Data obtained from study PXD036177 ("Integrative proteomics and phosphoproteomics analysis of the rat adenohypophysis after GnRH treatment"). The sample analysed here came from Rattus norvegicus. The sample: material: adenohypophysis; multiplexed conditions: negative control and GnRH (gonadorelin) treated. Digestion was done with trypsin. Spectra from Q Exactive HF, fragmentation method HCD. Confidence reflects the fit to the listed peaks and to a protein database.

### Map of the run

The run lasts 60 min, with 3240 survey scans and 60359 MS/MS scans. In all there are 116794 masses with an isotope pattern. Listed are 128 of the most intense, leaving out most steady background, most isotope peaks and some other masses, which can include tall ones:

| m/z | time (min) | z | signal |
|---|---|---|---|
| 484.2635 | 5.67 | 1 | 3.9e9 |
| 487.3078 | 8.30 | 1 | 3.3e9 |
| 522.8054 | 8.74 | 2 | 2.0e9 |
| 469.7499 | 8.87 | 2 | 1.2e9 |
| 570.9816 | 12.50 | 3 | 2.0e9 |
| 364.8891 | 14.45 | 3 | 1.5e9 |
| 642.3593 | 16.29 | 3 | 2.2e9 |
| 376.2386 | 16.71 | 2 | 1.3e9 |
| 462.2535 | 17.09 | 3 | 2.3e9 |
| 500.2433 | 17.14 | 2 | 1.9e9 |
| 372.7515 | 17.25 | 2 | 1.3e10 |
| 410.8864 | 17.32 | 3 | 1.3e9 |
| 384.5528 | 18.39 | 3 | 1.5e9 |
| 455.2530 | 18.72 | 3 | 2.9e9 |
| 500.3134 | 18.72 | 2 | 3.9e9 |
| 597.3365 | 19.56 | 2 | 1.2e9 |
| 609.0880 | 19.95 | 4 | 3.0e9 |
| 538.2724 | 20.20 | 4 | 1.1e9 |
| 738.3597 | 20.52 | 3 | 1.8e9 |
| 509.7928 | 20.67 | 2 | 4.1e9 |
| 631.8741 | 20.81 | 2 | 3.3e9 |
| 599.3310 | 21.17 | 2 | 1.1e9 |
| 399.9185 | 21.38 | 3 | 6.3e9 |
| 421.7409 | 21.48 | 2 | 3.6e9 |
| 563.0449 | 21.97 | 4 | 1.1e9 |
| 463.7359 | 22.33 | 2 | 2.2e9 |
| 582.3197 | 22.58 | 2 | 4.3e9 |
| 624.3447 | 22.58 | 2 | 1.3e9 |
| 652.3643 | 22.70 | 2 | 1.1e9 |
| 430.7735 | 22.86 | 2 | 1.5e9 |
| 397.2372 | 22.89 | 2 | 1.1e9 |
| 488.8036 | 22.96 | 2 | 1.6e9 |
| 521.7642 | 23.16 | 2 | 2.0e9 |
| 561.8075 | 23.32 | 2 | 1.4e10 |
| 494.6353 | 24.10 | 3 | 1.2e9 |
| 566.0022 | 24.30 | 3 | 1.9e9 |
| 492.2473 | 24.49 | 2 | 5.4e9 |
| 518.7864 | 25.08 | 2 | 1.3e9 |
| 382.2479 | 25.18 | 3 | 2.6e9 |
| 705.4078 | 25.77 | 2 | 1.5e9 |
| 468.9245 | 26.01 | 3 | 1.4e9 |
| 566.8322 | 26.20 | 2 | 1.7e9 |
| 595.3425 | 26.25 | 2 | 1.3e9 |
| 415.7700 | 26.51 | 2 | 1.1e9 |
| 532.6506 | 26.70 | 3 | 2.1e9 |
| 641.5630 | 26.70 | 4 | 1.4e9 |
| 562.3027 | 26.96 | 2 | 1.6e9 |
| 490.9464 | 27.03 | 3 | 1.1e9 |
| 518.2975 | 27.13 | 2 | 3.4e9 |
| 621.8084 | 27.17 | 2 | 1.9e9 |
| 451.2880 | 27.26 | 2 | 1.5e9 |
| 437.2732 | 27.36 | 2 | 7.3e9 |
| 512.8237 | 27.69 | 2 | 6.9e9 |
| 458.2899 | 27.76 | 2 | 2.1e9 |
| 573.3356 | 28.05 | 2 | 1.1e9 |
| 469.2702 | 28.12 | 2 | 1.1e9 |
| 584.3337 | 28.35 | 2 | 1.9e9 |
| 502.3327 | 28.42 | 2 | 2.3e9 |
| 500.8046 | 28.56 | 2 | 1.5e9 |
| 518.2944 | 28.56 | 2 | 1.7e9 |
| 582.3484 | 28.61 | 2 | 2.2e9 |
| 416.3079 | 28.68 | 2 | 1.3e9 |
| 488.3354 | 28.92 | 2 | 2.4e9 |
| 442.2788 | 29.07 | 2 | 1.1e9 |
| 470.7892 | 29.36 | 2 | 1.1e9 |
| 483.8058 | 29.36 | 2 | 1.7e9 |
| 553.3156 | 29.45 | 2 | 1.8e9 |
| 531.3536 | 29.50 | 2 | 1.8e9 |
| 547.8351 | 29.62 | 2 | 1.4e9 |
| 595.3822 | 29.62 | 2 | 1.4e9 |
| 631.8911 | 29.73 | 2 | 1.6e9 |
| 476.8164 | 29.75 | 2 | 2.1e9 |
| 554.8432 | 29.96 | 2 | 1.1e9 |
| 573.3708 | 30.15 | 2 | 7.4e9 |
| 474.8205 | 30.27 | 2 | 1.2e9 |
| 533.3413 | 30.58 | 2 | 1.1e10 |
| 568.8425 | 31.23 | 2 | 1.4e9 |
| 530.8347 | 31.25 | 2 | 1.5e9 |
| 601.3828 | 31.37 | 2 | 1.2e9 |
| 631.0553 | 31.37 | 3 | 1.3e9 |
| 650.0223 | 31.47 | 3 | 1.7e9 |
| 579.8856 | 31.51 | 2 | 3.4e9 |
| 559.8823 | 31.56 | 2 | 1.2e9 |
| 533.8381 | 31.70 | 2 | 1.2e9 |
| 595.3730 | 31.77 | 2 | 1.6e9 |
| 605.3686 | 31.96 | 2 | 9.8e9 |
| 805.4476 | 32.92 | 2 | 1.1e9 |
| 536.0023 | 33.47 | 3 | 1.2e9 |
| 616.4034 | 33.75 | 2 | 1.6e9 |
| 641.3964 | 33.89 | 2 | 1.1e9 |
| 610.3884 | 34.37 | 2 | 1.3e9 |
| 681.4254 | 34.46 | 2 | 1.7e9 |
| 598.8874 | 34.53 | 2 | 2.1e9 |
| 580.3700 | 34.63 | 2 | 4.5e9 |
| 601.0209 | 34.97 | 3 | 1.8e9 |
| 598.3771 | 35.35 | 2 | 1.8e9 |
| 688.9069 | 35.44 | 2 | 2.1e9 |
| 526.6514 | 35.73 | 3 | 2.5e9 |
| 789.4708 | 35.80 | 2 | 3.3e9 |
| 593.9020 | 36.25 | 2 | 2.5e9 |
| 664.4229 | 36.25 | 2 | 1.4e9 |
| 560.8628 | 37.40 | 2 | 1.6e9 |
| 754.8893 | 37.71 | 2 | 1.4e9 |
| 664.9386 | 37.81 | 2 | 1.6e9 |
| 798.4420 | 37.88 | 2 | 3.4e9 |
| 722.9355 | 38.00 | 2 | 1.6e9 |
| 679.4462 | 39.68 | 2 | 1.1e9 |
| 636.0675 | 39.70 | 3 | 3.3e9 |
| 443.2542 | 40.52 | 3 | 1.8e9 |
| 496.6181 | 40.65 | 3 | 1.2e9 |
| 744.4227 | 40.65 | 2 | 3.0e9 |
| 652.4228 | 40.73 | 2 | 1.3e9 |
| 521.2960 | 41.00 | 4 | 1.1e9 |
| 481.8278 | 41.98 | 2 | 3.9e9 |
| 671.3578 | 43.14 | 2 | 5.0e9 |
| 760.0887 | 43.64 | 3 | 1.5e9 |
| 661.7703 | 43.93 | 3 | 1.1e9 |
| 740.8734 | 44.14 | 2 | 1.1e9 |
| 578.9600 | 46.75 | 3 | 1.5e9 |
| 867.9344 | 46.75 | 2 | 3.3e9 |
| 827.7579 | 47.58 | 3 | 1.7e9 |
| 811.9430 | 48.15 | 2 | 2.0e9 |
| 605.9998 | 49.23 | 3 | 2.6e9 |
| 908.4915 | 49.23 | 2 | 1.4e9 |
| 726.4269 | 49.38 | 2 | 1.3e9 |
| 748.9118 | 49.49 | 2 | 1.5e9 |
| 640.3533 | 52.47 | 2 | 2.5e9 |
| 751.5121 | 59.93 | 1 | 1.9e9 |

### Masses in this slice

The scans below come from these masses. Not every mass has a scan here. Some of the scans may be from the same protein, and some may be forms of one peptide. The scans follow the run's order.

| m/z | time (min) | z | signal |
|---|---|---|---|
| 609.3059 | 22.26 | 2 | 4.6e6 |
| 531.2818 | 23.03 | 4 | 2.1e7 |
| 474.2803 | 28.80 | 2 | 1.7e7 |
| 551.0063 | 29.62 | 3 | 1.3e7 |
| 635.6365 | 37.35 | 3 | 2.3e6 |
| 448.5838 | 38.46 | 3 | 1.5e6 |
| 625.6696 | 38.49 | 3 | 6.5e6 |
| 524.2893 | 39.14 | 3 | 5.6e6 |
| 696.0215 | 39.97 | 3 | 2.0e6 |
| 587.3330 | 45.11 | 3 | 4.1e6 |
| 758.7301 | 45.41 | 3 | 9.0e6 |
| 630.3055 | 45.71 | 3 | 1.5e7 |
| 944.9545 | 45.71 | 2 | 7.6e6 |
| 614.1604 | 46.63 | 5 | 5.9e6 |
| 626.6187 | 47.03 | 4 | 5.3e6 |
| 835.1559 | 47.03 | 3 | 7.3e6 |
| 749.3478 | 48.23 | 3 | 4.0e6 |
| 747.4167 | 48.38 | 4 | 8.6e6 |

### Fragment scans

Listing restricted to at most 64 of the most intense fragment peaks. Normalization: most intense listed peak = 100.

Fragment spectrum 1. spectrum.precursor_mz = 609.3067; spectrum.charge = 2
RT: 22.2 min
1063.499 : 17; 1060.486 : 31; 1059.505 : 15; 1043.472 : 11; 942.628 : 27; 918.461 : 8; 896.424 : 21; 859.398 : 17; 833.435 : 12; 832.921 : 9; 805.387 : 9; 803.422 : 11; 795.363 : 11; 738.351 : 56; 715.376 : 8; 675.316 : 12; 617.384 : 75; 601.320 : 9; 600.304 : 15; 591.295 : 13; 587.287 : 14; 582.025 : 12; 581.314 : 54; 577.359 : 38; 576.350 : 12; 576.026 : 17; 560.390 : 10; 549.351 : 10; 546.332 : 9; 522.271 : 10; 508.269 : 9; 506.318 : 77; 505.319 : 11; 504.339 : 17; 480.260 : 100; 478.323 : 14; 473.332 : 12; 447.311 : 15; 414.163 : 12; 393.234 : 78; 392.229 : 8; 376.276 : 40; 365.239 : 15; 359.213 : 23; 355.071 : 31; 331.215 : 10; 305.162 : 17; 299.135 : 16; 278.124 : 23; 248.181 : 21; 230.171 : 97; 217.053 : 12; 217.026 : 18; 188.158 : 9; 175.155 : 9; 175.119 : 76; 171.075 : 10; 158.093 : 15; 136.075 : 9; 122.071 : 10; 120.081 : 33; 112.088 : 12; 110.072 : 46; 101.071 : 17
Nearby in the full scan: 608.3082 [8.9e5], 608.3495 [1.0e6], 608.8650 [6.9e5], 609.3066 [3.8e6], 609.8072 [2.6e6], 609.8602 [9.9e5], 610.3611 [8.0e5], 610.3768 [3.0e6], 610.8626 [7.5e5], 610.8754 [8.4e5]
Call: [TMT6plex]-EYTDGTFR (confidence 98%)
Protein: Hephaestin (Heph, Q920H8)
Fragment matches:
y1 +R	175.119
y4 +GTF	480.260
y7 +YTD	859.398
b1 +[TMT6plex]-E	359.213
b2 +Y	522.271
b4 +TD	738.351
b5 +G	795.363
b6 +T	896.424
b7 +F	1043.472
y1-NH3	158.093
y2-NH3	305.162
a1	331.215
precursor-H2O 2+	600.304
imm. R-NH3	112.088
imm. F	120.081
imm. Y	136.075
cleaved tag	230.171

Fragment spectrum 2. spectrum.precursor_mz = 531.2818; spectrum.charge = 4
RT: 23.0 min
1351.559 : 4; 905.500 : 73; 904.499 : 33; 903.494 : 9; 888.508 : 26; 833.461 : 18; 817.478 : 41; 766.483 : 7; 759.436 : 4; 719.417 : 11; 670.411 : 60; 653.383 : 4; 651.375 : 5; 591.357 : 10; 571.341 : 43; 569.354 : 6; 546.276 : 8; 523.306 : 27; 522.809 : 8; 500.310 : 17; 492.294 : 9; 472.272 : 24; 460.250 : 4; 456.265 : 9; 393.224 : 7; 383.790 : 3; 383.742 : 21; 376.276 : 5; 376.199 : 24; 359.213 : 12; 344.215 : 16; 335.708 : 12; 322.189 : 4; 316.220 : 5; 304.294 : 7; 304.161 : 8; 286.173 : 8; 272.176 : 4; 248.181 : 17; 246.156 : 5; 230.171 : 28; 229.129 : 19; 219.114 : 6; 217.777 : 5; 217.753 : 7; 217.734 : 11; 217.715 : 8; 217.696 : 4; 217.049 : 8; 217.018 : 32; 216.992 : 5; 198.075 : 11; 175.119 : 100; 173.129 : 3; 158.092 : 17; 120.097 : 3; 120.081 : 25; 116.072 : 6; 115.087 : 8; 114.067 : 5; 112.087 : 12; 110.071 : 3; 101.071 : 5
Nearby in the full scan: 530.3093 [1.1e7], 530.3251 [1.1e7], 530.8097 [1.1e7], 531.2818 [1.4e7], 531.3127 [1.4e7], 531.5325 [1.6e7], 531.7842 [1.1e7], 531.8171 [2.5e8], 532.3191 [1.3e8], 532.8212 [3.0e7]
Call: unknown

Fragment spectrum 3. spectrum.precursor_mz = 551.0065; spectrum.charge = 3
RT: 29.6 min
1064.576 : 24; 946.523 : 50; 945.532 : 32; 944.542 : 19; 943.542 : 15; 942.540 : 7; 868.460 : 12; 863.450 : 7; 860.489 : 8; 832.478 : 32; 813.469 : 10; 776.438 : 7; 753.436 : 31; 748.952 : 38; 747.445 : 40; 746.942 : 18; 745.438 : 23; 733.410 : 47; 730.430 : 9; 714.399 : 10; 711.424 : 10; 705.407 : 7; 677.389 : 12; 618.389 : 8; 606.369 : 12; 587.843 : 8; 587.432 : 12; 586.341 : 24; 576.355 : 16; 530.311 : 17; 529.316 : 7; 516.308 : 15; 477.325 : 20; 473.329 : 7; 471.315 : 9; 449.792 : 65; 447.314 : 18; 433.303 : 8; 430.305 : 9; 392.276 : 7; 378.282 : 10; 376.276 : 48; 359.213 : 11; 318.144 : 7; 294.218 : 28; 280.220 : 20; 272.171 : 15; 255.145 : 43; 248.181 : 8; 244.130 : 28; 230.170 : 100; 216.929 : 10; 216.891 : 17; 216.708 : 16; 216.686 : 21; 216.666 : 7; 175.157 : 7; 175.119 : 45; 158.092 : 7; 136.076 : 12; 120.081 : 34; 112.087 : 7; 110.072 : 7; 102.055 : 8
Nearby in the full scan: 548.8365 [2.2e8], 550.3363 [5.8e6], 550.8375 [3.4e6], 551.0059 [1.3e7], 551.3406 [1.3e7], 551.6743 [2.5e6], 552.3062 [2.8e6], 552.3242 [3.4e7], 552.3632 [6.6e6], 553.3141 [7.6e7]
Call: [TMT6plex]-K[TMT6plex]PVDFETK[TMT6plex] (confidence 99%)
Protein: Cadherin 11 (Cdh11, F1MAH6)
Fragment matches:
y1 +K[TMT6plex]	376.276
y2 +T	477.325
y3 +E	606.369
y4 +F	753.436
y5 +D	868.460
y7 +PV	1064.576
b1 +[TMT6plex]-K[TMT6plex]	587.432
b1 2+	294.218
b3 2+ +PV	392.276
b4 2+ +D	449.792
b6 2+ +FE	587.843
imm. E	102.055
imm. F	120.081
cleaved tag	230.170

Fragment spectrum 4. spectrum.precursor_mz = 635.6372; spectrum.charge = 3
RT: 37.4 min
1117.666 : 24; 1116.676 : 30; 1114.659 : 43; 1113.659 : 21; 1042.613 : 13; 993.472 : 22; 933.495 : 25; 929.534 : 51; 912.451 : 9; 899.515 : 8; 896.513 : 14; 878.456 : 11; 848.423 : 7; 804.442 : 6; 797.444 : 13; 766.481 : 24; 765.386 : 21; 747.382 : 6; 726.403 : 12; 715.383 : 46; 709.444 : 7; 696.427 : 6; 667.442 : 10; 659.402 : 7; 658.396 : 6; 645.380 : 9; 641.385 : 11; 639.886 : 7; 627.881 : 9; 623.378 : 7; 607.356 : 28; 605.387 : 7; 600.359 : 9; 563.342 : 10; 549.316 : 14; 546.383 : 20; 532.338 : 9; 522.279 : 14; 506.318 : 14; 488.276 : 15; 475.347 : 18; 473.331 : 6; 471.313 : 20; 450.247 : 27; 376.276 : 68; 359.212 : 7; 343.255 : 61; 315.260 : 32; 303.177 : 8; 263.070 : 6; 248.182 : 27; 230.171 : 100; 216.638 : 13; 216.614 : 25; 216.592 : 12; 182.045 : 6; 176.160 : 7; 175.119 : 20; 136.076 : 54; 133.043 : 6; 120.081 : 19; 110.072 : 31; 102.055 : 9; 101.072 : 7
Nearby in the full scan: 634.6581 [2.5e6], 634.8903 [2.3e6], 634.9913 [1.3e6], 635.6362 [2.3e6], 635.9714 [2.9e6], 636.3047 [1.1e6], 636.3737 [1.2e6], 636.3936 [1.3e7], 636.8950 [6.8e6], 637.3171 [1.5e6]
Call: [TMT6plex]-LQEDYDM[Oxidation]ESVFQR (confidence 99%)
Protein: Serpin family B member 9 (Serpinb9, A0A8I6A0T8)
Fragment matches:
y1 +R	175.119
y2 +Q	303.177
y3 +F	450.247
y4 +V	549.316
y6 +ES	765.386
b1 +[TMT6plex]-L	343.255
b2 +Q	471.313
b3 +E	600.359
b4 +D	715.383
b5 +Y	878.456
b6 +D	993.472
y6-H2O	747.382
y7-CH4SO	848.423
a1	315.260
imm. Q	101.072
imm. E	102.055
imm. F	120.081
imm. Y	136.076
cleaved tag	230.171

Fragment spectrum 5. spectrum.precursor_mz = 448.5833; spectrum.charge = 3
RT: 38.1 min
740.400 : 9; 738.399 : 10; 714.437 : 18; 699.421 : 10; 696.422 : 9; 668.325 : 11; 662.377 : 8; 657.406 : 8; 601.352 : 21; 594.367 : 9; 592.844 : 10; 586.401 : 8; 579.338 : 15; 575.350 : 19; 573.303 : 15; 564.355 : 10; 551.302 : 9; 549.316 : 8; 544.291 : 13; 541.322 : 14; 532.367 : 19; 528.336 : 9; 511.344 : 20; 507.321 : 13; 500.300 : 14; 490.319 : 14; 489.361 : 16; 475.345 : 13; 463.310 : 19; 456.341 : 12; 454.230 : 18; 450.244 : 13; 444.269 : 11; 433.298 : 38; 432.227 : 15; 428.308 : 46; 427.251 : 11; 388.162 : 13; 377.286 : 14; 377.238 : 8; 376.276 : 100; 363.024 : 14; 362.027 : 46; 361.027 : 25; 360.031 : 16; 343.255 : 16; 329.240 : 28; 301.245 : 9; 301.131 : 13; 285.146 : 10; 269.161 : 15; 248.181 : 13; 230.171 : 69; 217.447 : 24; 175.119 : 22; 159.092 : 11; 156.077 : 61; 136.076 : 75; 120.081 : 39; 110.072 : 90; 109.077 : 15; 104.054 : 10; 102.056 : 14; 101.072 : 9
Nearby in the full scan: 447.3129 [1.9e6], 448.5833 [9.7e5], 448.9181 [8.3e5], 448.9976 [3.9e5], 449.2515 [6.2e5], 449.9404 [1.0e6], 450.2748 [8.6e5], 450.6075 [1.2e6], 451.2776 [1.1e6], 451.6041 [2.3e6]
Call: unknown

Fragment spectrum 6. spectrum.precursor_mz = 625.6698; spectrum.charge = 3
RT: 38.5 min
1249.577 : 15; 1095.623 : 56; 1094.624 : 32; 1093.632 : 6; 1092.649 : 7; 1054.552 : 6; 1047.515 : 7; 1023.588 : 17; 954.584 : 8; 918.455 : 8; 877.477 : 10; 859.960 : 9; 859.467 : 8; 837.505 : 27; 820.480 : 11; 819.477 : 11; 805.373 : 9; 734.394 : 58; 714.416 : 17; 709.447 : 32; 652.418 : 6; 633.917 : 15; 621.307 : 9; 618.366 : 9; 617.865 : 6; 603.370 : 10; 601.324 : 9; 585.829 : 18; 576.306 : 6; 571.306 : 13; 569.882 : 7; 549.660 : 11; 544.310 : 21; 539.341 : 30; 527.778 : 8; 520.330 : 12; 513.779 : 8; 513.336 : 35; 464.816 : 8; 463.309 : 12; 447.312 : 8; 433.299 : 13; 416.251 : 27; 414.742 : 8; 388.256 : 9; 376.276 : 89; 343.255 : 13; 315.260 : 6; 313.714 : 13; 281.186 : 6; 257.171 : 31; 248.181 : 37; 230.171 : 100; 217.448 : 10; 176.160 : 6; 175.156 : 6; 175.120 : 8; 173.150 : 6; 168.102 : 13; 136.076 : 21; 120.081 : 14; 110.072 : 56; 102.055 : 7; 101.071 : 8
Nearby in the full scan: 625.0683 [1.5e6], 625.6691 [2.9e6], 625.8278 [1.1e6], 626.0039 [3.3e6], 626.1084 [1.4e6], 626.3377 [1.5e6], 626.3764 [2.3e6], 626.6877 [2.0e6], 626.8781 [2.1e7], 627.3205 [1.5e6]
Call: [TMT6plex]-IFEDPTDSDLHK[TMT6plex] (confidence 99%)
Protein: RAS protein activator like 2 (Rasal2, A0A8I6ABU3)
Fragment matches:
y1 +K[TMT6plex]	376.276
y2 +H	513.336
y2 2+	257.171
y3 2+ +L	313.714
y5 2+ +SD	414.742
y8 2+ +PTD	571.306
b1 +[TMT6plex]-I	343.255
b4 +FED	734.394
b7 +PTD	1047.515
b9 +SD	1249.577
y7-H2O 2+	513.779
a1	315.260
imm. E	102.055
imm. H	110.072
imm. F	120.081
cleaved tag	230.171

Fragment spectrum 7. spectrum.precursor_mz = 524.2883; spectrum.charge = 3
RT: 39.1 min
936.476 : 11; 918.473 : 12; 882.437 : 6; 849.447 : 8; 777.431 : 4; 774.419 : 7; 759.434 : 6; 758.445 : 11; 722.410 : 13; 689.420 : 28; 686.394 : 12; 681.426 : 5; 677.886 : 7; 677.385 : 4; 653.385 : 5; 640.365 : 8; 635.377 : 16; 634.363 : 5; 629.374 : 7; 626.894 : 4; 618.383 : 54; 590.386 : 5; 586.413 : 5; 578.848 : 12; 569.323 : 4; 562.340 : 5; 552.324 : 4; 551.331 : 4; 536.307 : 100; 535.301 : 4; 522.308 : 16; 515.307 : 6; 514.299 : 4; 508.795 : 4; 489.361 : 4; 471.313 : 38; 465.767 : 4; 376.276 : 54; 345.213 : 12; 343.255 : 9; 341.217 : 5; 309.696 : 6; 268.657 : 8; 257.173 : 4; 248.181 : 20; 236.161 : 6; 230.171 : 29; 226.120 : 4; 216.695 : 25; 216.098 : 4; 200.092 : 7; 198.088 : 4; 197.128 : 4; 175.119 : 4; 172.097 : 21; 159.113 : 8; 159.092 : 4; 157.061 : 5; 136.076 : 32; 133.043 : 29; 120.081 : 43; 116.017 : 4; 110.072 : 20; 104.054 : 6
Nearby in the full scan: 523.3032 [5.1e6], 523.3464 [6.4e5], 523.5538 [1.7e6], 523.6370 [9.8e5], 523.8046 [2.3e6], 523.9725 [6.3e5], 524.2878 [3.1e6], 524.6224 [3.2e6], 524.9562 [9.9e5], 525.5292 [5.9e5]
Call: [TMT6plex]-IQFAC[Carbamidomethyl]SVC[Carbamidomethyl]K[TMT6plex] (confidence 99%)
Protein: A-kinase anchor protein 8 (Akap8, Q63014)
Fragment matches:
y1 +K[TMT6plex]	376.276
y2 +C[Carbamidomethyl]	536.307
y2 2+	268.657
y3 +V	635.377
y4 +S	722.410
y5 +C[Carbamidomethyl]	882.437
b1 +[TMT6plex]-I	343.255
b2 +Q	471.313
b3 +F	618.383
b4 +A	689.420
b5 +C[Carbamidomethyl]	849.447
b6 +S	936.476
b6-H2O	918.473
a3	590.386
imm. F	120.081
imm. C(cam)	133.043
cleaved tag	230.171

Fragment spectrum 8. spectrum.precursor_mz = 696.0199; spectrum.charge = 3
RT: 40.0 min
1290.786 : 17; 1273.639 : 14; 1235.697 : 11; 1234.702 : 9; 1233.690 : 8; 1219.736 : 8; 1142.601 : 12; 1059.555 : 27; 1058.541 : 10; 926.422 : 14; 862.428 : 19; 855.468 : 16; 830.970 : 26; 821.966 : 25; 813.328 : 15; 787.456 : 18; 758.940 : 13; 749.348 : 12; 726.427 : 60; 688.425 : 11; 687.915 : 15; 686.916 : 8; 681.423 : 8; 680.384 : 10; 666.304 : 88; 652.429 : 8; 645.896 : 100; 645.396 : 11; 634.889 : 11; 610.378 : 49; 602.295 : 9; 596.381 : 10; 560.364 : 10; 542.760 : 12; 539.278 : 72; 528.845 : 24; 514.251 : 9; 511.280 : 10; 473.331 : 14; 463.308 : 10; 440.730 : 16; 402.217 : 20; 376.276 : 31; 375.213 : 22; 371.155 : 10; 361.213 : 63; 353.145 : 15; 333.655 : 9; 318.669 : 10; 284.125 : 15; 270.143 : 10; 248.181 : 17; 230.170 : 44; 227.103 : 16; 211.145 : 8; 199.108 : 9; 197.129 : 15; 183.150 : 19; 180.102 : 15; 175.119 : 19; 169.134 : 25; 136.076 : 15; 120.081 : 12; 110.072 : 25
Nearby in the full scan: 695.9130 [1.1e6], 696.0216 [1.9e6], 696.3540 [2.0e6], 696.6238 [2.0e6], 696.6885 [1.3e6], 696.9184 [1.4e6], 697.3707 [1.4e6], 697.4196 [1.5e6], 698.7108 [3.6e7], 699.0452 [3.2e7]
Call: [TMT6plex]-GDHPIMM[Oxidation]GFEPLVNQR (confidence 90%); else [TMT6plex]-GDHPIM[Oxidation]MGFEPLVNQR (confidence 5%)
The doubt is over which residue is modified.
Protein: N-alpha-acetyltransferase 35, NatC auxiliary subunit (Naa35, Q6DKG0)
Fragment matches, taking the likeliest candidate:
y1 +R	175.119
y6	726.427
y7 +E	855.468
y9 +GF	1059.555
b2 +[TMT6plex]-GD	402.217
b3 +H	539.278
b3 2+	270.143
b4 2+ +P	318.669
b5 2+ +I	375.213
b6 2+ +M	440.730
b7 2+ +M[Oxidation]	514.251
b8 2+ +G	542.760
y10-CH4SO	1142.601
y11-CH4SO	1273.639
a3	511.280
imm. H	110.072
imm. F	120.081
cleaved tag	230.170

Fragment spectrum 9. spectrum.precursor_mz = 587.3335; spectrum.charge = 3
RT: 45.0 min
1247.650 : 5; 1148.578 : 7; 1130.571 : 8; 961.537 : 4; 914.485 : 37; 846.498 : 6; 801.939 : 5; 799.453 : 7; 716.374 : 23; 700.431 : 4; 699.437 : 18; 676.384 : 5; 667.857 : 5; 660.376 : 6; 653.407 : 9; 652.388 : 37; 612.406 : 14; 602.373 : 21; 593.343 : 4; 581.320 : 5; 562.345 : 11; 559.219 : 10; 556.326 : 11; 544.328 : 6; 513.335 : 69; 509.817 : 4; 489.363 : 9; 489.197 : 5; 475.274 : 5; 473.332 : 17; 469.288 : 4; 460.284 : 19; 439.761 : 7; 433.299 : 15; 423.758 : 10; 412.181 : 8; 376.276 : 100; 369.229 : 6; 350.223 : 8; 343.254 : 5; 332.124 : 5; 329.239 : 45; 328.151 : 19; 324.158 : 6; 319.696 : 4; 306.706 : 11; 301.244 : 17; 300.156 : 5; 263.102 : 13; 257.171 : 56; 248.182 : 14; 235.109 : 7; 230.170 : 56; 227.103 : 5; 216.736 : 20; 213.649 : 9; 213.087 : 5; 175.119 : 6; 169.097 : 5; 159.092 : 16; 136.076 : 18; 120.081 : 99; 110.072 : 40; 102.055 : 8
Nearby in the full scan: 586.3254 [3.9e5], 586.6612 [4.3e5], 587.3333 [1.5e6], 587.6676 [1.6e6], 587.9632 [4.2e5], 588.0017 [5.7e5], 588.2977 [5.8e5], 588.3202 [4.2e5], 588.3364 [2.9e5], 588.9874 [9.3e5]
Call: [TMT6plex]-VPPEFDFSVHK[TMT6plex] (confidence 99%)
Protein: N-alpha-acetyltransferase 35, NatC auxiliary subunit (Naa35, Q6DKG0)
Fragment matches:
y1 +K[TMT6plex]	376.276
y2 +H	513.335
y2 2+	257.171
y3 +V	612.406
y3 2+	306.706
y4 +S	699.437
y4 2+	350.223
y5 +F	846.498
y5 2+	423.758
y6 +D	961.537
y9 2+ +PEF	667.857
y10 2+ +P	716.374
b1 +[TMT6plex]-V	329.239
b4 +PPE	652.388
b5 +F	799.453
b6 +D	914.485
b8 +FS	1148.578
b9 +V	1247.650
b8-H2O	1130.571
a1	301.244
precursor-H2O 3+	581.320
internal PE	227.103
internal FS	235.109
internal FD	263.102
internal PPE	324.158
internal PEFD	489.197
imm. E	102.055
imm. H	110.072
imm. F	120.081
cleaved tag	230.170

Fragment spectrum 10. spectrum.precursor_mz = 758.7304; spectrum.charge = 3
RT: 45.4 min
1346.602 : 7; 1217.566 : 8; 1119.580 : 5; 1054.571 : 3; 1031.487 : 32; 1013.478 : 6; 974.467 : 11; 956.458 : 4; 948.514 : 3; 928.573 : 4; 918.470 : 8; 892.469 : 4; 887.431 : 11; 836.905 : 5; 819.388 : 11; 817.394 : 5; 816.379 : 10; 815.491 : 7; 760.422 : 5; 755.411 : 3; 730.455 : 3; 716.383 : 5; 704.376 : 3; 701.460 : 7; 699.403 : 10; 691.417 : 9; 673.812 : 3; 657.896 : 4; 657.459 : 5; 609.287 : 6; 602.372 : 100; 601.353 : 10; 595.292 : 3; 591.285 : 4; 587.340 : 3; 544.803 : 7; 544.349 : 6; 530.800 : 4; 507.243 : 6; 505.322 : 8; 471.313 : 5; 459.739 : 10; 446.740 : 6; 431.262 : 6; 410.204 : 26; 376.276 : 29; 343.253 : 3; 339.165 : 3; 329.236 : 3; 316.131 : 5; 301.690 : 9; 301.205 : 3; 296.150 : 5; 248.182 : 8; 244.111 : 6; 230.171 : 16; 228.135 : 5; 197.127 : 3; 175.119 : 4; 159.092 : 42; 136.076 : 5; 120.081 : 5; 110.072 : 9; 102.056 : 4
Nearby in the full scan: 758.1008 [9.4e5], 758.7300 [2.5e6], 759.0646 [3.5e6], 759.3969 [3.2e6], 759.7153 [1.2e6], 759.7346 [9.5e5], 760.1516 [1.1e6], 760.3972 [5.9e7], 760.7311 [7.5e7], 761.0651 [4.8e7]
Call: [TMT6plex]-AAVDDDASGWELNVPEK[TMT6plex] (confidence 99%)
Protein: N-alpha-acetyltransferase 35, NatC auxiliary subunit (Naa35, Q6DKG0)
Fragment matches:
y1 +K[TMT6plex]	376.276
y2 +E	505.322
y3 +P	602.372
y3 2+	301.690
y5 +NV	815.491
y6 +L	928.573
b1 +[TMT6plex]-A	301.205
b3 +AV	471.313
b7	887.431
b8 +S	974.467
b9 +G	1031.487
b10 +W	1217.566
b11 +E	1346.602
b8-H2O	956.458
b9-H2O	1013.478
internal VP	197.127
internal LN	228.135
internal WE	316.131
imm. E	102.056
imm. W	159.092
cleaved tag	230.171

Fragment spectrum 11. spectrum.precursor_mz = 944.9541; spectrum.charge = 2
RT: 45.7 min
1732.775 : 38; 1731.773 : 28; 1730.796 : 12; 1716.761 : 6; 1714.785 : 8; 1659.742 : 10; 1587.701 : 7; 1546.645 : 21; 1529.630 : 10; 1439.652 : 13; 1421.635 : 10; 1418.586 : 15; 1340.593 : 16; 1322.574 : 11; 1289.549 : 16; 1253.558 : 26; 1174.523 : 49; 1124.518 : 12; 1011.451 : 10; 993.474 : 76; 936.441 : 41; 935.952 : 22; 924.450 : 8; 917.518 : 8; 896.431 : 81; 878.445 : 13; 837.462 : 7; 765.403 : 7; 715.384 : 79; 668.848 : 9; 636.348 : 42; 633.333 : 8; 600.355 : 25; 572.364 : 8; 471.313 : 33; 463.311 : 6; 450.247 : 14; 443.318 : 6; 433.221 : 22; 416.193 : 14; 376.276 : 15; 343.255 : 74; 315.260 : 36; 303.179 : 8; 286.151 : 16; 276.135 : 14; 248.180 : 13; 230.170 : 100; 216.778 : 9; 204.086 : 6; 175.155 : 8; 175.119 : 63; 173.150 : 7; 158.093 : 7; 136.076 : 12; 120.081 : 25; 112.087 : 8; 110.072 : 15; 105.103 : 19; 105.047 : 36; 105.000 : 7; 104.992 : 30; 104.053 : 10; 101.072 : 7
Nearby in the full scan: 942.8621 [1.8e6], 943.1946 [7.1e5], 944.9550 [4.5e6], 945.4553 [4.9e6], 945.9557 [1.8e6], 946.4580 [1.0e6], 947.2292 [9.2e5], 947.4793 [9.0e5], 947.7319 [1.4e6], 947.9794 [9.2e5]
Relative to scan 4, the neutral mass is about 16.00 Da lighter. The peaks in common include scan 4's b2, b3, b4, b5, b6, y1, y2 and y3.
Call: [TMT6plex]-LQEDYDMESVFQR (confidence 99%)
Protein: Serpin family B member 9 (Serpinb9, A0A8I6A0T8)
Fragment matches:
y1 +R	175.119
y2 +Q	303.179
y3 +F	450.247
y5 +SV	636.348
y7 +ME	896.431
y8 +D	1011.451
y9 +Y	1174.523
y10 +D	1289.549
y11 +E	1418.586
y12 +Q	1546.645
b1 +[TMT6plex]-L	343.255
b2 +Q	471.313
b3 +E	600.355
b4 +D	715.384
b5 +Y	878.445
b6 +D	993.474
b7 +M	1124.518
b8 +E	1253.558
b9 +S	1340.593
b10 +V	1439.652
b12 +FQ	1714.785
y1-NH3	158.093
y2-NH3	286.151
y3-NH3	433.221
y12-NH3	1529.630
b9-H2O	1322.574
a1	315.260
a2	443.318
a3	572.364
precursor-H2O 2+	935.952
precursor-NH3 2+	936.441
internal FQ	276.135
imm. Q	101.072
imm. M	104.053
imm. R-NH3	112.087
imm. F	120.081
imm. Y	136.076
cleaved tag	230.170

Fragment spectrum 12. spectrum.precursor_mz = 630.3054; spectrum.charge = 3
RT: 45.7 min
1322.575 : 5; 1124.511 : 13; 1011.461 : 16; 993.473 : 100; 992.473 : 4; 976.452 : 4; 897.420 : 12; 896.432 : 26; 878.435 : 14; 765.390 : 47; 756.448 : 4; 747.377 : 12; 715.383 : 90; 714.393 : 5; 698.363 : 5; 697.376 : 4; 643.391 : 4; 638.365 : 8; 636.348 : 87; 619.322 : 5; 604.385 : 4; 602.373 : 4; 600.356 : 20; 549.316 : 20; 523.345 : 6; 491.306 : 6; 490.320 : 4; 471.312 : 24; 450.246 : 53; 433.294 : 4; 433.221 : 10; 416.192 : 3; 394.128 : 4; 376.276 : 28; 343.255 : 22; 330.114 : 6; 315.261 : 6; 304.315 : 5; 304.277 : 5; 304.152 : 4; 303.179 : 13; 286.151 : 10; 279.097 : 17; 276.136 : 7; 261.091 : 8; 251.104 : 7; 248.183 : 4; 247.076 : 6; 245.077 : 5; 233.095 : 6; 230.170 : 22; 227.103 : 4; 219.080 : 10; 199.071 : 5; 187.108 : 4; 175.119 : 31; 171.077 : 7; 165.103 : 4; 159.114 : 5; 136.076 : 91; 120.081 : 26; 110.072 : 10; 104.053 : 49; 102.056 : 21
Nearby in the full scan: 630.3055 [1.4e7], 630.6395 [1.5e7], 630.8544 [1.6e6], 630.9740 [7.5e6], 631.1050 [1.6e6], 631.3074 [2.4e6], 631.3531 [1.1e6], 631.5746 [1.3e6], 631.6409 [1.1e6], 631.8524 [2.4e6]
Same neutral mass as scan 11, at another charge and at about the same time. Shared peaks include scan 11's b6, b7, y1, y2, y3, y5, y7 and y8.
Call: [TMT6plex]-LQEDYDMESVFQR (confidence 99%)
Protein: Serpin family B member 9 (Serpinb9, A0A8I6A0T8)
Fragment matches:
y1 +R	175.119
y2 +Q	303.179
y3 +F	450.246
y4 +V	549.316
y5 +S	636.348
y6 +E	765.390
y7 +M	896.432
y8 +D	1011.461
b1 +[TMT6plex]-L	343.255
b2 +Q	471.312
b3 +E	600.356
b4 +D	715.383
b6 +YD	993.473
b7 +M	1124.511
y2-NH3	286.151
y3-NH3	433.221
y5-NH3	619.322
y6-H2O	747.377
b4-H2O	697.376
b4-NH3	698.363
b6-NH3	976.452
b9-H2O	1322.575
a1	315.261
internal SV-CO	159.114
internal SV	187.108
internal DM-CO	219.080
internal ME-CO	233.095
internal ED	245.077
internal DM	247.076
internal DY-CO	251.104
internal ME	261.091
internal FQ	276.136
internal DY	279.097
imm. E	102.056
imm. M	104.053
imm. F	120.081
imm. Y	136.076
cleaved tag	230.170

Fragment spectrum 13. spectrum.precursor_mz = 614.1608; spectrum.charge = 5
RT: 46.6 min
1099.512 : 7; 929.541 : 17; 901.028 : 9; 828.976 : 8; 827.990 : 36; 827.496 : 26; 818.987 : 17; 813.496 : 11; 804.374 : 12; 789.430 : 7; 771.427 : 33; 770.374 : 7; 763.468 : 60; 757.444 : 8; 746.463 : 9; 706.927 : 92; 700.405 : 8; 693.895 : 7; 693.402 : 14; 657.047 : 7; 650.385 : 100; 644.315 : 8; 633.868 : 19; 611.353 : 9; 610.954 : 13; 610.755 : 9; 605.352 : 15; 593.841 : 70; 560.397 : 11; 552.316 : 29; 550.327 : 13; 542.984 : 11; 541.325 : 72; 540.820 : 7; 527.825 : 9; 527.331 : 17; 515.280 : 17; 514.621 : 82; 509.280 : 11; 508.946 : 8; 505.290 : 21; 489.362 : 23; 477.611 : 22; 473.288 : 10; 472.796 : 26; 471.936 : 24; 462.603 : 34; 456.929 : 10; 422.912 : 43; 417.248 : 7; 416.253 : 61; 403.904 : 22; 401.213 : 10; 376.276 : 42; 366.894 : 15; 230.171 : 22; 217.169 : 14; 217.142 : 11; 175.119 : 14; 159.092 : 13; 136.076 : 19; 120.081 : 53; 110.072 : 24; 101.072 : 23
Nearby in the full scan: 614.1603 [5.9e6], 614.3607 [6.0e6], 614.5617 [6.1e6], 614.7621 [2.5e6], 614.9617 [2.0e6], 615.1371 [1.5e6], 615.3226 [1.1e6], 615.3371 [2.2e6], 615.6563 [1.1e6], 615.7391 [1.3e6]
Call: [TMT6plex]-EK[TMT6plex]DLHQGFQLLLSNLNK[TMT6plex]PER (confidence 99%)
Protein: Serpin family B member 9 (Serpinb9, A0A8I6A0T8)
Fragment matches:
y1 +R	175.119
y3 +PE	401.213
y7 2+	550.327
y8 2+ +S	593.841
y9 2+ +L	650.385
y10 2+ +L	706.927
y11 2+ +L	763.468
y12 2+ +Q	827.496
y13 2+ +F	901.028
y14 2+ +G	929.541
b3 2+ +[TMT6plex]-EK[TMT6plex]D	416.253
b4 2+ +L	472.796
b5 2+ +H	541.325
b6 2+ +Q	605.352
b6 3+	403.904
b7 2+ +G	633.868
b7 3+	422.912
b8 3+ +F	471.936
b9 2+ +Q	771.427
b9 3+	514.621
b10 3+ +L	552.316
y12-NH3 2+	818.987
precursor-NH3 5+	610.755
imm. Q	101.072
imm. H	110.072
imm. F	120.081
cleaved tag	230.171
precursor-NH3 5+ isotope	610.954

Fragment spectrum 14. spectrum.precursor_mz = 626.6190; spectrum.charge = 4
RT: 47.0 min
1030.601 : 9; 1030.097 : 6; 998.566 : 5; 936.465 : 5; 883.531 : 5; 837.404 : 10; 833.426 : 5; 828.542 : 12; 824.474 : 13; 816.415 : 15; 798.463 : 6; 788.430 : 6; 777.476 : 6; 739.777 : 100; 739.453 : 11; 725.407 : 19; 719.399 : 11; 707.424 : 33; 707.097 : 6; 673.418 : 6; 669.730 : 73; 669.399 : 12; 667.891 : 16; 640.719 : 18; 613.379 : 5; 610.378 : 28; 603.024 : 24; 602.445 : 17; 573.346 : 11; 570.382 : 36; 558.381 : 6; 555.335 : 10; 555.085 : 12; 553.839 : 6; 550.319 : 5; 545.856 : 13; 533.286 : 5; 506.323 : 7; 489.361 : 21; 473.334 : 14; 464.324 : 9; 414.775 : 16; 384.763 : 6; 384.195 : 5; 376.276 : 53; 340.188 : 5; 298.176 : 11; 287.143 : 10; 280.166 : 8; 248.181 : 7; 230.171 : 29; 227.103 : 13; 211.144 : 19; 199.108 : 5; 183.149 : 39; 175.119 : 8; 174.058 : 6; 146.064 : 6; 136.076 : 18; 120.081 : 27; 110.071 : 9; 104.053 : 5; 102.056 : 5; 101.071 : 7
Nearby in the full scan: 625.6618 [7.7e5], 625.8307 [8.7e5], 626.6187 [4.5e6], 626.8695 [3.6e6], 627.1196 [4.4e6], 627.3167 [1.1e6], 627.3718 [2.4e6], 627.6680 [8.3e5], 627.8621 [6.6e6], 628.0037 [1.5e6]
Call: [Acetyl]-MLPLSIK[TMT6plex]DDEYK[TMT6plex]PPK[TMT6plex] (confidence 99%)
Protein: Zinc transporter 7 (Slc30a7, Q5BJM8)
Fragment matches:
y1 +K[TMT6plex]	376.276
y2 +P	473.334
y3 +P	570.382
y4 2+ +K[TMT6plex]	464.324
y5 2+ +Y	545.856
y6 2+ +E	610.378
y7 2+ +D	667.891
y8 2+ +D	725.407
y9 3+ +K[TMT6plex]	603.024
y10 3+ +I	640.719
y11 3+ +S	669.730
y12 3+ +L	707.424
y13 3+ +P	739.777
y13 4+	555.085
y14 3+ +L	777.476
b1 +[Acetyl]-M	174.058
b2 +L	287.143
b3 +P	384.195
a1	146.064
internal LP-CO	183.149
internal LP	211.144
internal PLS-H2O	280.166
internal PLS	298.176
internal SIK[TMT6plex]	558.381
imm. E	102.056
imm. M	104.053
imm. Y	136.076
cleaved tag	230.171
y13 4+ isotope	555.335

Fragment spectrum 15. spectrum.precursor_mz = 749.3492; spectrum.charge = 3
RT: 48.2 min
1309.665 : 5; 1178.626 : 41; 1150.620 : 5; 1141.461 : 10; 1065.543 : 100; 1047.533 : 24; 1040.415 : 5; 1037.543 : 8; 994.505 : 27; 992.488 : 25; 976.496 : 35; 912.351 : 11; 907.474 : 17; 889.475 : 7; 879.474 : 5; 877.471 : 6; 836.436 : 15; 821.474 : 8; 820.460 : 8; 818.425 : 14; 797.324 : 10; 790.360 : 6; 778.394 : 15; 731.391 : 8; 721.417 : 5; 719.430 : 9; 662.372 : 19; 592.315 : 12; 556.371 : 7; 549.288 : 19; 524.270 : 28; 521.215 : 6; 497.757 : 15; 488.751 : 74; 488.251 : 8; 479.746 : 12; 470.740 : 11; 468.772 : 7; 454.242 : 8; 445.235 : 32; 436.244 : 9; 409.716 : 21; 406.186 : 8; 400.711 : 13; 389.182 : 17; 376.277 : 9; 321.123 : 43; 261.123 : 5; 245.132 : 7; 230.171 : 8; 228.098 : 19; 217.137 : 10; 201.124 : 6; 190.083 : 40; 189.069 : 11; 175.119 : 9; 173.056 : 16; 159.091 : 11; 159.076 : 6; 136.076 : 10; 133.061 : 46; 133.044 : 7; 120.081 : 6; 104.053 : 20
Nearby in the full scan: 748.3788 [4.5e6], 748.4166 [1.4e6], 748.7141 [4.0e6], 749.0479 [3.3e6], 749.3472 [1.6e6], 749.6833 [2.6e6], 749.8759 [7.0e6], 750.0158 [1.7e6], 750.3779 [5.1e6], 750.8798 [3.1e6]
Call: [TMT6plex]-SSTSWVDITQDFEDAC[Carbamidomethyl]R (confidence 90%)
Protein: N-alpha-acetyltransferase 35, NatC auxiliary subunit (Naa35, Q6DKG0)
Fragment matches:
y1 +R	175.119
y3 +AC[Carbamidomethyl]	406.186
y4 +D	521.215
y6 +FE	797.324
y7 +D	912.351
y8 +Q	1040.415
y9 +T	1141.461
b4	592.315
b5 +W	778.394
b6 +V	877.471
b7 +D	992.488
imm. F	120.081
imm. C(cam)	133.044
imm. W	159.091
cleaved tag	230.171

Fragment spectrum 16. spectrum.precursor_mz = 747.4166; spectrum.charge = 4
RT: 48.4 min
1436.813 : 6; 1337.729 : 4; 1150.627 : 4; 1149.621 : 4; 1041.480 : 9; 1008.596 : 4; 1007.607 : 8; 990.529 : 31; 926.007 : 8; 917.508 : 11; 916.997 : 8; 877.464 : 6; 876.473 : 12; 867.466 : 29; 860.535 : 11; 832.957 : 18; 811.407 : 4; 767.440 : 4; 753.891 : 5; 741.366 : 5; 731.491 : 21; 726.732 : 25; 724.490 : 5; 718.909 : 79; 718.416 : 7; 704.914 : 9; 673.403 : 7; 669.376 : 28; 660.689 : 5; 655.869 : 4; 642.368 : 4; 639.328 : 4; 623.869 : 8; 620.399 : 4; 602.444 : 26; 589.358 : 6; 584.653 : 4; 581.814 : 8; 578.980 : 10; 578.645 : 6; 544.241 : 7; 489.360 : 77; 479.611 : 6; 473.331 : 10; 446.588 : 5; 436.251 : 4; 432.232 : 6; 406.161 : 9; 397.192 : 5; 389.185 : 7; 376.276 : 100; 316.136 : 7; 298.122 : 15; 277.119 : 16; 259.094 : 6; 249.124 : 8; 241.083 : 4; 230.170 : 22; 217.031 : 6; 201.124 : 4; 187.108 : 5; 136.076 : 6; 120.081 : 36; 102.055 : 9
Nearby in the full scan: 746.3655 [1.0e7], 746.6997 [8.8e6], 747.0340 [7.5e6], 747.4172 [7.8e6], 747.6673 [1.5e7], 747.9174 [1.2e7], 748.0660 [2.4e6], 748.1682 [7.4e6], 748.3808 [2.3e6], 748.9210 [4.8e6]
Call: [TMT6plex]-K[TMT6plex]HPNEIC[Carbamidomethyl]VPMSVEFEELLK[TMT6plex] (confidence 99%)
Protein: Splicing factor 3a, subunit 3 (Sf3a3, Q4KLI7)
Fragment matches:
y1 +K[TMT6plex]	376.276
y2 +L	489.360
y3 +L	602.444
y4 +E	731.491
y5 +E	860.535
y6 +F	1007.607
b2 +[TMT6plex]-K[TMT6plex]H	724.490
b6 2+	589.358
b7 +C[Carbamidomethyl]	1337.729
b7 2+	669.376
b7 3+	446.588
b8 +V	1436.813
b8 2+	718.909
b8 3+	479.611
b9 2+ +P	767.440
b10 2+ +M	832.957
b11 2+ +S	876.473
b11 3+	584.653
b12 2+ +V	926.007
b13 2+ +E	990.529
b13 3+	660.689
b11-H2O 2+	867.466
b12-H2O 2+	916.997
b12-NH3 2+	917.508
internal SV	187.108
internal EE-H2O	241.083
internal EF-CO	249.124
internal EE	259.094
internal EF	277.119
internal PMS-H2O	298.122
internal PMS	316.136
internal EFE	406.161
imm. E	102.055
imm. F	120.081
cleaved tag	230.170

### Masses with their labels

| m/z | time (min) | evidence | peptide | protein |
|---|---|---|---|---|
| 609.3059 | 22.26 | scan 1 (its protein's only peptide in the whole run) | [TMT6plex]-EYTDGTFR | Heph (rests on one peptide) |
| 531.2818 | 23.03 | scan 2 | not assigned | - |
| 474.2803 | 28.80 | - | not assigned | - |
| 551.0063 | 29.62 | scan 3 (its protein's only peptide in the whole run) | [TMT6plex]-K[TMT6plex]PVDFETK[TMT6plex] | Cdh11 (rests on one peptide) |
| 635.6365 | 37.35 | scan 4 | [TMT6plex]-LQEDYDM[Oxidation]ESVFQR | Serpinb9 |
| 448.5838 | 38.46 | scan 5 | not assigned | - |
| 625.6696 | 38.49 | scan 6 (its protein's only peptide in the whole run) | [TMT6plex]-IFEDPTDSDLHK[TMT6plex] | Rasal2 (rests on one peptide) |
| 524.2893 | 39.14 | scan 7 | [TMT6plex]-IQFAC[Carbamidomethyl]SVC[Carbamidomethyl]K[TMT6plex] | Akap8 |
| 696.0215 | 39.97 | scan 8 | [TMT6plex]-GDHPIMM[Oxidation]GFEPLVNQR (site uncertain) | Naa35 |
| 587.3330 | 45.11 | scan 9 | [TMT6plex]-VPPEFDFSVHK[TMT6plex] | Naa35 |
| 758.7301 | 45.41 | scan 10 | [TMT6plex]-AAVDDDASGWELNVPEK[TMT6plex] | Naa35 |
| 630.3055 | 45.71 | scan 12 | [TMT6plex]-LQEDYDMESVFQR | Serpinb9 |
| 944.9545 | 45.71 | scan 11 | [TMT6plex]-LQEDYDMESVFQR | Serpinb9 |
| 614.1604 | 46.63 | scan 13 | [TMT6plex]-EK[TMT6plex]DLHQGFQLLLSNLNK[TMT6plex]PER | Serpinb9 |
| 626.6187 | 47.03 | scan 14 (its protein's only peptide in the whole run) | [Acetyl]-MLPLSIK[TMT6plex]DDEYK[TMT6plex]PPK[TMT6plex] | Slc30a7 (rests on one peptide) |
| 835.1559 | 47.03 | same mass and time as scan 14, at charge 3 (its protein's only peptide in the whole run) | [Acetyl]-MLPLSIK[TMT6plex]DDEYK[TMT6plex]PPK[TMT6plex] | Slc30a7 (rests on one peptide) |
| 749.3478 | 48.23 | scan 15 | [TMT6plex]-SSTSWVDITQDFEDAC[Carbamidomethyl]R | Naa35 |
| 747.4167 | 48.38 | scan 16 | [TMT6plex]-K[TMT6plex]HPNEIC[Carbamidomethyl]VPMSVEFEELLK[TMT6plex] | Sf3a3 |

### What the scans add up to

- Scans 4, 11, 12 and 13: 2 peptides of Serpin family B member 9 (Serpinb9, A0A8I6A0T8). These scans cover residues 85-104 and 296-308 of its 396 residues.
- Scans 8, 9, 10 and 15: 4 peptides of N-alpha-acetyltransferase 35, NatC auxiliary subunit (Naa35, Q6DKG0). These scans cover residues 5-21, 25-41, 292-307 and 707-717 of its 725 residues.